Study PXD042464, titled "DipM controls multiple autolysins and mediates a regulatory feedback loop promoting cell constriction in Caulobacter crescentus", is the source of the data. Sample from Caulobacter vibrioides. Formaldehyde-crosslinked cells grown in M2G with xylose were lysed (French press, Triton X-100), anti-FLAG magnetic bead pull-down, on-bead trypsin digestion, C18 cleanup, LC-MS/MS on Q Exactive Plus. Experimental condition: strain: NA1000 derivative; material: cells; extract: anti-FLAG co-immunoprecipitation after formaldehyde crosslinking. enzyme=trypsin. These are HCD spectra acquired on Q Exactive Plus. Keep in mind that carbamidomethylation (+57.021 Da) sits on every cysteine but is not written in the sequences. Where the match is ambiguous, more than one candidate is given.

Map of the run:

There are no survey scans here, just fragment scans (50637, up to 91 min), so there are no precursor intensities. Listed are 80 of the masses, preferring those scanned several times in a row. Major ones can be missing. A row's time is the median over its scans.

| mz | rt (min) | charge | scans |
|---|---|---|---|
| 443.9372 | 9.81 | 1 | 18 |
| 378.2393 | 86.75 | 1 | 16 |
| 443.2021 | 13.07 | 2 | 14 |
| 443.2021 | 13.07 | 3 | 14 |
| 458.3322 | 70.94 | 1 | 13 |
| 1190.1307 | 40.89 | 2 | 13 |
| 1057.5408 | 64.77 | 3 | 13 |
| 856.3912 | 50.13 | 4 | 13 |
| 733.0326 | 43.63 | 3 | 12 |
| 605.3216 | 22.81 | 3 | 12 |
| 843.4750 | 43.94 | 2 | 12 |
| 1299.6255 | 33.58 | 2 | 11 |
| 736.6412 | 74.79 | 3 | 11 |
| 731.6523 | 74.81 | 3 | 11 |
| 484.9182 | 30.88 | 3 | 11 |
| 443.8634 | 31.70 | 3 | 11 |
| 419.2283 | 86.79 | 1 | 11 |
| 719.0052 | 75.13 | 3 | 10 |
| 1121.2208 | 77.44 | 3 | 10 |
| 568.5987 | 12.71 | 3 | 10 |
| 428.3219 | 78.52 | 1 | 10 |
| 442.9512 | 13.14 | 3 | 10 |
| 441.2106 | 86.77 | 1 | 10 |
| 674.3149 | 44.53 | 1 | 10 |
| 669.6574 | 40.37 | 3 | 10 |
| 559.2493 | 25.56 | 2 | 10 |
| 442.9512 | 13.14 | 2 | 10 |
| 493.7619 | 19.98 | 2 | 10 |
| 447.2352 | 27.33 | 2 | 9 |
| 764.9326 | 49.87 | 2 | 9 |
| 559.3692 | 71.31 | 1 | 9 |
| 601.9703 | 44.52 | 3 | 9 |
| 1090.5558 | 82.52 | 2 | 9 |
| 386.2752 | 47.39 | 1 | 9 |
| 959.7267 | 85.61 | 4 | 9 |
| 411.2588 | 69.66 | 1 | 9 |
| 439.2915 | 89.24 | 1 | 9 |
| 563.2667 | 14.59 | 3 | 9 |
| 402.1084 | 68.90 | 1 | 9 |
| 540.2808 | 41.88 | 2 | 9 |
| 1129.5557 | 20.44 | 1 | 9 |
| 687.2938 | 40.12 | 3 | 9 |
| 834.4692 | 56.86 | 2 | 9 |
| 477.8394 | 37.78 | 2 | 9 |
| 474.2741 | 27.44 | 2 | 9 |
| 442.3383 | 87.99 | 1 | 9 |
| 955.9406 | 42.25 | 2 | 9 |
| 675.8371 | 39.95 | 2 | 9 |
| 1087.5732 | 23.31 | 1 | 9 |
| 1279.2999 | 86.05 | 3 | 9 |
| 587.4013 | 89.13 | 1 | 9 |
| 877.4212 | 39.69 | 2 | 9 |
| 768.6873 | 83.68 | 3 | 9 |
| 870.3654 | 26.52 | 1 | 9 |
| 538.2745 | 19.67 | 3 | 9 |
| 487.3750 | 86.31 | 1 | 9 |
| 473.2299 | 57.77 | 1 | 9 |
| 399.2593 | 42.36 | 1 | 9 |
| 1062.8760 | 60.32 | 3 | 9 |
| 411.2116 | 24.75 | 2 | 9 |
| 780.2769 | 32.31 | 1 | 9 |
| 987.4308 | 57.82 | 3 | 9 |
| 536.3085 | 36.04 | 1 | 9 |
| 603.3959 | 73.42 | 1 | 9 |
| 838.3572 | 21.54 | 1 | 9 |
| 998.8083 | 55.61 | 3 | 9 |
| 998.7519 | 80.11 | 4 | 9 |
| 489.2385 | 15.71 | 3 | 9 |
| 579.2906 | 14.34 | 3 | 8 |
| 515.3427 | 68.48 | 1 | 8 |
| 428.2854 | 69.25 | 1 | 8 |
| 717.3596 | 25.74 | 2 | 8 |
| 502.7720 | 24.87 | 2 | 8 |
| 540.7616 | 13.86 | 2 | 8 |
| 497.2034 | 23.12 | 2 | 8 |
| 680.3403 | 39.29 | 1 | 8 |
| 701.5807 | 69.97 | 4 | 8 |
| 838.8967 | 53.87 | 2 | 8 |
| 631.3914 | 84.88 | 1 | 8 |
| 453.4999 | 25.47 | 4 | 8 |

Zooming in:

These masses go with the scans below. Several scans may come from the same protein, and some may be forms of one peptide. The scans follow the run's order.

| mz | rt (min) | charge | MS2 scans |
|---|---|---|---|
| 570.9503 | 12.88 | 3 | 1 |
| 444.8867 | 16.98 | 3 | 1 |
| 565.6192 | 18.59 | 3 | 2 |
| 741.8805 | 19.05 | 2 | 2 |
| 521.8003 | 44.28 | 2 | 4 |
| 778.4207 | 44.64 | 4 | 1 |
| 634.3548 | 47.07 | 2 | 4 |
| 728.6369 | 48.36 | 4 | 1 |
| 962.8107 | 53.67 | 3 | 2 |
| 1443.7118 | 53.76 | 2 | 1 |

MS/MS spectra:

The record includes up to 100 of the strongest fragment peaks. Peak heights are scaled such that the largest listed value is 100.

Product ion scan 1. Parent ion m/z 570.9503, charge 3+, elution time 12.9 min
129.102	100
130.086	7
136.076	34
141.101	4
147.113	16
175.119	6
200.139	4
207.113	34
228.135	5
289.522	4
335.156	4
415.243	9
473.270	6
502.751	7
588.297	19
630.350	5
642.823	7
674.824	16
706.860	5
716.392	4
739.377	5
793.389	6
Suggested sequence: AYKADM[+15.9949]ADLKDSPAAK
Confidence: strong
From: Lysozyme inhibitor LprI-like N-terminal domain-containing protein (CCNA_03089, A0A0H3CBD6)
Marked peaks: 147.113 = y1+, 473.270 = y5+, 588.297 = y6+, 716.392 = y7+, 415.243 = y8++, 674.824 = y13++, 129.102 = y1-H2O+, 130.086 = y1-NH3+, 200.139 = y2-H2O+, 228.135 = y5-H2O++, 642.823 = y13-CH4SO++, 207.113 = a2+, 136.076 = Imm-Y

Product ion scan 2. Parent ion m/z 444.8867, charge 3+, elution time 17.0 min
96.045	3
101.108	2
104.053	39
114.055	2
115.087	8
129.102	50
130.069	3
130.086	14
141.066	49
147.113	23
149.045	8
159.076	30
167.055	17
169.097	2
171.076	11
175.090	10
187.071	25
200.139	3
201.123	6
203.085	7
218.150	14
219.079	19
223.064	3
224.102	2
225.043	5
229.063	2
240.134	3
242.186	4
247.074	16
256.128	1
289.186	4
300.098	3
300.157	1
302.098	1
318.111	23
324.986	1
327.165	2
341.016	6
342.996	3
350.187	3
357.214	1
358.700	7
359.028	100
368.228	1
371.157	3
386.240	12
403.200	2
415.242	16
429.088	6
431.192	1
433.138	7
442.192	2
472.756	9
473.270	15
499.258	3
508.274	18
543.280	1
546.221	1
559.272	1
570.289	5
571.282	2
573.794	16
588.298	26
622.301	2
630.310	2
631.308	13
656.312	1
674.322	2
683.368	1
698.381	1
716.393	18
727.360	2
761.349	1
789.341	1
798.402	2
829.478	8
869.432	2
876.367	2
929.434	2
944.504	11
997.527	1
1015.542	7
Compared with scan 1, the neutral mass is about 378.19 Da lighter. Recurring here: that scan's y1+, y5+, y6+, y7+ and y8++.
Suggested sequence: ADMADLKDSPAAK
Confidence: very strong
From: Lysozyme inhibitor LprI-like N-terminal domain-containing protein (CCNA_03089, A0A0H3CBD6)
Marked peaks: 147.113 = y1+, 218.150 = y2+, 289.186 = y3+, 386.240 = y4+, 473.270 = y5+, 588.298 = y6+, 716.393 = y7+, 358.700 = y7++, 829.478 = y8+, 415.242 = y8++, 944.504 = y9+, 472.756 = y9++, 1015.542 = y10+, 508.274 = y10++, 573.794 = y11++, 631.308 = y12++, 187.071 = b2+, 318.111 = b3+, 129.102 = y1-H2O+, 130.086 = y1-NH3+, 200.139 = y2-H2O+, 201.123 = y2-NH3+, 368.228 = y4-H2O+, 570.289 = y6-H2O+, 698.381 = y7-H2O+, 350.187 = y7-NH3++, 997.527 = y10-H2O+, 622.301 = y12-H2O++, 300.098 = b3-H2O+, 159.076 = a2+, 169.097 = internal PA, 175.090 = internal MA-CO, 203.085 = internal MA, 219.079 = internal DM-CO, 240.134 = internal PAA, 242.186 = internal LK, 247.074 = internal DM, 256.128 = internal SPA, 300.157 = internal ADL, 327.165 = internal SPAA, 357.214 = internal DLK, 371.157 = internal DSPA, 431.192 = internal MADL, 433.138 = internal DMAD, 101.108 = Imm-K, 104.053 = Imm-M

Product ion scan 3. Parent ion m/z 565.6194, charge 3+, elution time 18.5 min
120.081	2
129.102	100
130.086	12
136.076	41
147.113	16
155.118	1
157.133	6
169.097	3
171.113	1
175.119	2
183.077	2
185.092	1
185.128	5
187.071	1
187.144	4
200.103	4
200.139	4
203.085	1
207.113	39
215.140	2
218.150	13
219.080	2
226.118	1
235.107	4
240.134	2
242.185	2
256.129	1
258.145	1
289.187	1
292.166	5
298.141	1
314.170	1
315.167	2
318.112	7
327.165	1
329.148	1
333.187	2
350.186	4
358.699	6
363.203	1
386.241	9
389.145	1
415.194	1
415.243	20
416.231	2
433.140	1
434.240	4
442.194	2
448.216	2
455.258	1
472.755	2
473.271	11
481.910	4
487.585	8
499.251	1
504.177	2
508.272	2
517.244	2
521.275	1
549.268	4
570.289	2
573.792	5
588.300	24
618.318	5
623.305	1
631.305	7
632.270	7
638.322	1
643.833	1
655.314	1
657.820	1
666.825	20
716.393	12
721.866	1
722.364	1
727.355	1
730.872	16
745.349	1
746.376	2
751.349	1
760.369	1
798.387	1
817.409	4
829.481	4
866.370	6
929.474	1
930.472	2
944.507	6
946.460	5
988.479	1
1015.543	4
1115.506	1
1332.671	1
Against scan 1, the neutral mass is about 15.99 Da lighter. The peaks in common include scan 1's y1+, y5+, y6+, y7+ and y8++. Shifted by that mass, divided by the ion's charge: scan 1's y13++ to 666.825.
Suggested sequence: AYKADMADLKDSPAAK
Confidence: very strong
From: Lysozyme inhibitor LprI-like N-terminal domain-containing protein (CCNA_03089, A0A0H3CBD6)
Marked peaks: 147.113 = y1+, 218.150 = y2+, 289.187 = y3+, 386.241 = y4+, 473.271 = y5+, 588.300 = y6+, 716.393 = y7+, 358.699 = y7++, 829.481 = y8+, 415.243 = y8++, 944.507 = y9+, 472.755 = y9++, 1015.543 = y10+, 508.272 = y10++, 573.792 = y11++, 631.305 = y12++, 666.825 = y13++, 730.872 = y14++, 487.585 = y14+++, 235.107 = b2+, 363.203 = b3+, 434.240 = b4+, 549.268 = b5+, 751.349 = b7+, 866.370 = b8+, 655.314 = b12++, 129.102 = y1-H2O+, 130.086 = y1-NH3+, 200.139 = y2-H2O+, 455.258 = y5-H2O+, 570.289 = y6-H2O+, 350.186 = y7-NH3++, 657.820 = y13-H2O++, 721.866 = y14-H2O++, 722.364 = y14-NH3++, 416.231 = b4-H2O+, 207.113 = a2+, 521.275 = a5+, 169.097 = internal PA, 185.092 = internal SP, 187.071 = internal AD, 203.085 = internal MA, 240.134 = internal PAA, 242.185 = internal LK, 256.129 = internal SPA, 292.166 = internal YK, 315.167 = internal KAD, 318.112 = internal ADM, 327.165 = internal SPAA, 433.140 = internal DMAD, 136.076 = Imm-Y

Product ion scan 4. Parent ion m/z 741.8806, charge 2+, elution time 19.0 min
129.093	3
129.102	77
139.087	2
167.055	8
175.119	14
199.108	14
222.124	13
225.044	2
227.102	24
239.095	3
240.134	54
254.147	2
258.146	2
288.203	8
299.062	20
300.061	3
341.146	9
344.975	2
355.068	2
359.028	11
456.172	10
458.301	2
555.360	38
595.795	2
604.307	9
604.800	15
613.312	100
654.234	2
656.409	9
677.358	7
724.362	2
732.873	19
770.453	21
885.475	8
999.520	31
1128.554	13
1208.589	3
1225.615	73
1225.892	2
Suggested sequence: EKPENDNTPGILR
Confidence: very strong
From: Lysozyme inhibitor LprI-like N-terminal domain-containing protein (CCNA_03089, A0A0H3CBD6)
Marked peaks: 175.119 = y1+, 288.203 = y2+, 555.360 = y5+, 656.409 = y6+, 770.453 = y7+, 885.475 = y8+, 999.520 = y9+, 1128.554 = y10+, 1225.615 = y11+, 613.312 = y11++, 677.358 = y12++, 258.146 = b2+, 1208.589 = y11-NH3+, 604.307 = y11-H2O++, 604.800 = y11-NH3++, 240.134 = b2-H2O+, 732.873 = parent-H2O++, 199.108 = internal TP, 227.102 = internal PE, 341.146 = internal PEN, 456.172 = internal PEND

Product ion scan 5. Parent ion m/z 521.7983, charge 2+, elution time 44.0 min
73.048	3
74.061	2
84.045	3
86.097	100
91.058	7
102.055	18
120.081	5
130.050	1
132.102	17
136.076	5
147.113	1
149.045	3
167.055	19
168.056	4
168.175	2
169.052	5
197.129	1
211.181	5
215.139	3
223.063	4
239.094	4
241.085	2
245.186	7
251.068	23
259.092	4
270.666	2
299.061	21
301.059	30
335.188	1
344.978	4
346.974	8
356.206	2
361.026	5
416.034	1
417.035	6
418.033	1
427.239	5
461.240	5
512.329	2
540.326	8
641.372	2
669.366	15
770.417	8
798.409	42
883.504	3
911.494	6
Suggested sequence: RAQALEELL
Confidence: very strong
From: Lysozyme inhibitor LprI-like N-terminal domain-containing protein (CCNA_03089, A0A0H3CBD6)
Marked peaks: 132.102 = y1+, 245.186 = y2+, 356.206 = b3+, 427.239 = b4+, 540.326 = b5+, 270.666 = b5++, 669.366 = b6+, 335.188 = b6++, 798.409 = b7+, 911.494 = b8+, 512.329 = a5+, 641.372 = a6+, 770.417 = a7+, 883.504 = a8+, 259.092 = internal EE, 84.045 = Imm-E-H2O, 86.097 = Imm-L/I, 102.055 = Imm-E

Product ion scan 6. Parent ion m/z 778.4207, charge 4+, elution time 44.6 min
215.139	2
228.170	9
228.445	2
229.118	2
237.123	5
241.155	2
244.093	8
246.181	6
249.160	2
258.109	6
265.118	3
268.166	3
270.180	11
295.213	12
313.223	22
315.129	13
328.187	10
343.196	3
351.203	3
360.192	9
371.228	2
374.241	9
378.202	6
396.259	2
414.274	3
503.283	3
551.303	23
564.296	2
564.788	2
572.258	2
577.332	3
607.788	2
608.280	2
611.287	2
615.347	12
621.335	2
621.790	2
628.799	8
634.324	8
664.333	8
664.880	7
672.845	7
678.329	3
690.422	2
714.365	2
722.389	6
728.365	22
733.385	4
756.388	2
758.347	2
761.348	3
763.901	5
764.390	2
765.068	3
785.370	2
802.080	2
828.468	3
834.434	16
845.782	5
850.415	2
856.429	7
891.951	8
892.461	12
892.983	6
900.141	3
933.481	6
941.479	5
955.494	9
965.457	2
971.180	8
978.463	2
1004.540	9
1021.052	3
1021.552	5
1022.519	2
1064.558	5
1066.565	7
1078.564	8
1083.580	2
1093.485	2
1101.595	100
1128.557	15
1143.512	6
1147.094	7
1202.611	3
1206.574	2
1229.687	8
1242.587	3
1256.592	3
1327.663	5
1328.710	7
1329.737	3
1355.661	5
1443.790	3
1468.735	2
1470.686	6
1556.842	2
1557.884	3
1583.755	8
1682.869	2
Suggested sequence: AKITYIQHDGAEQVIDVKPGLTVMEGAVK
Confidence: very strong
From: 2Fe-2S ferredoxin (fdxB, P37098)
Marked peaks: 246.181 = y2+, 374.241 = y4+, 503.283 = y5+, 634.324 = y6+, 733.385 = y7+, 834.434 = y8+, 1004.540 = y10+, 1101.595 = y11+, 551.303 = y11++, 1229.687 = y12+, 615.347 = y12++, 664.880 = y13++, 1443.790 = y14+, 722.389 = y14++, 1556.842 = y15+, 828.468 = y16++, 1021.052 = y20++, 1078.564 = y21++, 1147.094 = y22++, 765.068 = y22+++, 933.481 = y26+++, 971.180 = y27+++, 313.223 = b3+, 414.274 = b4+, 577.332 = b5+, 690.422 = b6+, 564.296 = b10++, 1327.663 = b12+, 664.333 = b12++, 728.365 = b13++, 891.951 = b16++, 941.479 = b17++, 228.170 = y2-H2O+, 1083.580 = y11-H2O+, 1202.611 = y23-NH3++, 295.213 = b3-H2O+, 396.259 = b4-H2O+, 215.139 = internal IT, 229.118 = internal ID, 237.123 = internal TY-CO, 244.093 = internal DGA, 258.109 = internal EQ, 265.118 = internal TY, 268.166 = internal PGL, 328.187 = internal VID, 343.196 = internal DVK, 360.192 = internal ITY-H2O, 371.228 = internal GLTV, 378.202 = internal ITY, 1021.552 = y20++ isotope

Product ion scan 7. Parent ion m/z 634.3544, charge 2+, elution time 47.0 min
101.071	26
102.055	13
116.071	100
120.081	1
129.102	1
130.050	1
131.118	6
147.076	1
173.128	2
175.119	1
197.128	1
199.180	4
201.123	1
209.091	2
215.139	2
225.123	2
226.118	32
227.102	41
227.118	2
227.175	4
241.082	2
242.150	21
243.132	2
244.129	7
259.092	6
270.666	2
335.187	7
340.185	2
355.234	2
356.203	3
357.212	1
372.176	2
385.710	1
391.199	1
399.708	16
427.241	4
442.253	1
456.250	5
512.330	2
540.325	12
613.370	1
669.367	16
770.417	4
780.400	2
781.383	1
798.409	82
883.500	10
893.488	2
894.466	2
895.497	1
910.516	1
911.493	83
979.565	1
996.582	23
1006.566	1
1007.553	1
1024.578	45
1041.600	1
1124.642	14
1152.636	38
Relative to scan 5, the neutral mass is about 225.11 Da heavier. The peaks in common include scan 5's b3+, b4+, b5+, b5++, b6+, b6++, b7+ and b8+. Moved by the same mass: scan 5's y1+ to 357.212 (y3+ here).
Suggested sequence: RAQALEELLQP
Confidence: very strong
From: Lysozyme inhibitor LprI-like N-terminal domain-containing protein (CCNA_03089, A0A0H3CBD6)
Marked peaks: 116.071 = y1+, 244.129 = y2+, 357.212 = y3+, 356.203 = b3+, 427.241 = b4+, 540.325 = b5+, 270.666 = b5++, 669.367 = b6+, 335.187 = b6++, 798.409 = b7+, 399.708 = b7++, 911.493 = b8+, 456.250 = b8++, 1024.578 = b9+, 1152.636 = b10+, 226.118 = y2-H2O+, 227.102 = y2-NH3+, 340.185 = y3-NH3+, 780.400 = b7-H2O+, 781.383 = b7-NH3+, 391.199 = b7-NH3++, 893.488 = b8-H2O+, 894.466 = b8-NH3+, 1006.566 = b9-H2O+, 1007.553 = b9-NH3+, 512.330 = a5+, 770.417 = a7+, 883.500 = a8+, 996.582 = a9+, 1124.642 = a10+, 199.180 = internal LL-CO, 215.139 = internal LE-CO, 225.123 = internal LE-H2O, 227.175 = internal LL, 241.082 = internal EE-H2O, 242.150 = internal LQ, 243.132 = internal LE, 259.092 = internal EE, 355.234 = internal LLQ, 372.176 = internal LEE, 101.071 = Imm-Q, 102.055 = Imm-E

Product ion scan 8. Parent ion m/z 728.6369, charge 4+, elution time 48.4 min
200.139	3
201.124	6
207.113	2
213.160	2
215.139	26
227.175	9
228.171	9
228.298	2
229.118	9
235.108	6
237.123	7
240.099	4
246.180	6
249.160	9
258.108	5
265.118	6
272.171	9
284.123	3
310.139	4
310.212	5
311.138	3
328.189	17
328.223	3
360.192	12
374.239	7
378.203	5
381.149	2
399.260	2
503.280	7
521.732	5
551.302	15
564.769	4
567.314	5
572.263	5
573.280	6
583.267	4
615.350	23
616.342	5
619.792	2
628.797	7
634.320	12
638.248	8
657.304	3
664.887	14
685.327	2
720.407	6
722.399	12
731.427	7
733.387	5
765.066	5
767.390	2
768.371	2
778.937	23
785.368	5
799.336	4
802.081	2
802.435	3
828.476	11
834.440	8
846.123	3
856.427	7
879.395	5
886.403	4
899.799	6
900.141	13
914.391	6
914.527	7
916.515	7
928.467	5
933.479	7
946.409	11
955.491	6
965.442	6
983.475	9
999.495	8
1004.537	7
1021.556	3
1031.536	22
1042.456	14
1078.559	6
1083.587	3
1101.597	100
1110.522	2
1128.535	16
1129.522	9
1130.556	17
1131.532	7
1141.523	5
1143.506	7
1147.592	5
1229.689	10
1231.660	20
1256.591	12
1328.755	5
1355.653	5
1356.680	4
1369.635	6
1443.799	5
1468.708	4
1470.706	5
Against scan 6, this peptide measures about 199.14 Da lighter. Shared peaks include scan 6's y12++, y13++, y14+, y14++, y16++, y21++, y22+++ and y26+++. Shifted by that mass, divided by the ion's charge: that scan's b4+ to 215.139 (b2+ here), b5+ to 378.203 (b3+ here), b12+ to 1128.535 (b10+ here), b12++ to 564.769 (b10++ here), b13++ to 628.797 (b11++ here).
Suggested sequence: ITYIQHDGAEQVIDVKPGLTVMEGAVK
Confidence: very strong
From: 2Fe-2S ferredoxin (fdxB, P37098)
Marked peaks: 246.180 = y2+, 374.239 = y4+, 503.280 = y5+, 634.320 = y6+, 733.387 = y7+, 834.440 = y8+, 1004.537 = y10+, 1101.597 = y11+, 551.302 = y11++, 1229.689 = y12+, 615.350 = y12++, 1328.755 = y13+, 664.887 = y13++, 1443.799 = y14+, 722.399 = y14++, 778.937 = y15++, 828.476 = y16++, 1078.559 = y21++, 765.066 = y22+++, 899.799 = y25+++, 933.479 = y26+++, 215.139 = b2+, 378.203 = b3+, 928.467 = b8+, 999.495 = b9+, 1128.535 = b10+, 564.769 = b10++, 1256.591 = b11+, 628.797 = b11++, 1355.653 = b12+, 228.171 = y2-H2O+, 1083.587 = y11-H2O+, 360.192 = b3-H2O+, 1110.522 = b10-H2O+, 619.792 = b11-H2O++, 201.124 = internal TV, 213.160 = internal VI, 229.118 = internal ID, 237.123 = internal TY-CO, 240.099 = internal EQ-H2O, 258.108 = internal EQ, 265.118 = internal TY, 328.189 = internal VID, 381.149 = internal QHD, 900.141 = y25+++ isotope

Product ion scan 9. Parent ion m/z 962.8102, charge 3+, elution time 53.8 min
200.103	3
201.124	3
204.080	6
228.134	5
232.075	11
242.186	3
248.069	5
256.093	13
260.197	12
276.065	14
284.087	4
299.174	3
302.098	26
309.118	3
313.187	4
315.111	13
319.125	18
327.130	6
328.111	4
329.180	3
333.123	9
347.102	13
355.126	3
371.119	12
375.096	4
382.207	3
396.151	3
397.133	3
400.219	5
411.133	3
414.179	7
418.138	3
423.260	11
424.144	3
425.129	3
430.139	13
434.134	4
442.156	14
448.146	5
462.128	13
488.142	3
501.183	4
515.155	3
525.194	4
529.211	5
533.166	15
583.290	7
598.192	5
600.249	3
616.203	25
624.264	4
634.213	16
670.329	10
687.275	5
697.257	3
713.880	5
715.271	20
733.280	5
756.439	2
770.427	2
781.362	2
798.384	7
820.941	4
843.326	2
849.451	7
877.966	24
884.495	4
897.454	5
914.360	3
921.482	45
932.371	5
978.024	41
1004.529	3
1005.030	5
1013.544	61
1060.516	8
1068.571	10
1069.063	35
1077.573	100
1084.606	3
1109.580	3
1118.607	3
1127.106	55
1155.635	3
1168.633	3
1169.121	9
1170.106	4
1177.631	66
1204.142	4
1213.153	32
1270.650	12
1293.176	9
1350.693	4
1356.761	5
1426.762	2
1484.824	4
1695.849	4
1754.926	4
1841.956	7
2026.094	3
Suggested sequence: DADCATVQALSGGTIRPIYVQSCYLK
Confidence: very strong
From: Lysozyme inhibitor LprI-like N-terminal domain-containing protein (CCNA_03089, A0A0H3CBD6)
Marked peaks: 260.197 = y2+, 423.260 = y3+, 583.290 = y4+, 670.329 = y5+, 798.384 = y6+, 897.454 = y7+, 1060.516 = y8+, 1270.650 = y10+, 1426.762 = y11+, 713.880 = y11++, 770.427 = y12++, 820.941 = y13++, 849.451 = y14++, 1754.926 = y15+, 877.966 = y15++, 1841.956 = y16+, 921.482 = y16++, 978.024 = y17++, 2026.094 = y18+, 1013.544 = y18++, 1077.573 = y19++, 1127.106 = y20++, 1177.631 = y21++, 1213.153 = y22++, 1293.176 = y23++, 302.098 = b3+, 462.128 = b4+, 533.166 = b5+, 634.213 = b6+, 733.280 = b7+, 932.371 = b9+, 242.186 = y2-H2O+, 781.362 = y6-NH3+, 1004.529 = y18-H2O++, 1005.030 = y18-NH3++, 1068.571 = y19-H2O++, 1069.063 = y19-NH3++, 1168.633 = y21-H2O++, 1169.121 = y21-NH3++, 1204.142 = y22-H2O++, 284.087 = b3-H2O+, 515.155 = b5-H2O+, 616.203 = b6-H2O+, 715.271 = b7-H2O+, 843.326 = b8-H2O+, 914.360 = b9-H2O+, 434.134 = a4+, 200.103 = internal QA, 201.124 = internal TV, 204.080 = internal CA-CO, 228.134 = internal VQ, 232.075 = internal CA, 248.069 = internal SC, 276.065 = internal DC, 299.174 = internal VQA, 313.187 = internal QAL, 315.111 = internal CAT-H2O, 329.180 = internal TVQ, 333.123 = internal CAT, 347.102 = internal ADC, 400.219 = internal ATVQ, 411.133 = internal SCY, 418.138 = internal ADCA

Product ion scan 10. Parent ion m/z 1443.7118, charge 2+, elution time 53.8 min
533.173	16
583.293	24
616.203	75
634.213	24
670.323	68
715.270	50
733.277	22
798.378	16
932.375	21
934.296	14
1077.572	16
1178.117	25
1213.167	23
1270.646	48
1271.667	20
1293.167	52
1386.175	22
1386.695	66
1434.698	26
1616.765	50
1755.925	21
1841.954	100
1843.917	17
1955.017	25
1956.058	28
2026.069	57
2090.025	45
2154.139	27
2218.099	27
Same neutral mass as scan 9, in a different charge state and at about the same time. Recurring here: that scan's y5+, y6+, y10+, y16+, y18+, y19++, y22++ and y23++.
Suggested sequence: DADCATVQALSGGTIRPIYVQSCYLK
Confidence: very strong
From: Lysozyme inhibitor LprI-like N-terminal domain-containing protein (CCNA_03089, A0A0H3CBD6)
Marked peaks: 583.293 = y4+, 670.323 = y5+, 798.378 = y6+, 1270.646 = y10+, 1841.954 = y16+, 1955.017 = y17+, 2026.069 = y18+, 2154.139 = y19+, 1077.572 = y19++, 1213.167 = y22++, 1293.167 = y23++, 1386.175 = y25++, 533.173 = b5+, 634.213 = b6+, 733.277 = b7+, 932.375 = b9+, 1616.765 = b16+, 616.203 = b6-H2O+, 715.270 = b7-H2O+, 1434.698 = parent-H2O++

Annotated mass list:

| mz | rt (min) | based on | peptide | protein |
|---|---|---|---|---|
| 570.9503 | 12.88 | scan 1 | AYKADM[+15.9949]ADLKDSPAAK | Lysozyme inhibitor LprI-like N-terminal domain-containing protein (A0A0H3CBD6) |
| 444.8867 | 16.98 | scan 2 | ADMADLKDSPAAK | Lysozyme inhibitor LprI-like N-terminal domain-containing protein (A0A0H3CBD6) |
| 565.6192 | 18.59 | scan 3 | AYKADMADLKDSPAAK | Lysozyme inhibitor LprI-like N-terminal domain-containing protein (A0A0H3CBD6) |
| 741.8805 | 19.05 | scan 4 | EKPENDNTPGILR | Lysozyme inhibitor LprI-like N-terminal domain-containing protein (A0A0H3CBD6) |
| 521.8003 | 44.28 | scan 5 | RAQALEELL | Lysozyme inhibitor LprI-like N-terminal domain-containing protein (A0A0H3CBD6) |
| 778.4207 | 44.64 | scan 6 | AKITYIQHDGAEQVIDVKPGLTVMEGAVK | fdxB |
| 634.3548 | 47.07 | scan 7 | RAQALEELLQP | Lysozyme inhibitor LprI-like N-terminal domain-containing protein (A0A0H3CBD6) |
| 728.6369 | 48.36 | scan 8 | ITYIQHDGAEQVIDVKPGLTVMEGAVK | fdxB |
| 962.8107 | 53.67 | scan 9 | DADCATVQALSGGTIRPIYVQSCYLK | Lysozyme inhibitor LprI-like N-terminal domain-containing protein (A0A0H3CBD6) |
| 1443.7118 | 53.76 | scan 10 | DADCATVQALSGGTIRPIYVQSCYLK | Lysozyme inhibitor LprI-like N-terminal domain-containing protein (A0A0H3CBD6) |

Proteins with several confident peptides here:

- Scans 1, 2, 3, 4, 5, 7, 9 and 10: 6 peptides of Lysozyme inhibitor LprI-like N-terminal domain-containing protein (CCNA_03089, A0A0H3CBD6). These scans cover residues 39-51, 67-82, 97-122 and 127-137 of its 137 residues.
- Scans 6 and 8: 2 peptides of 2Fe-2S ferredoxin (fdxB, P37098). These scans cover residues 2-30 of its 106 residues.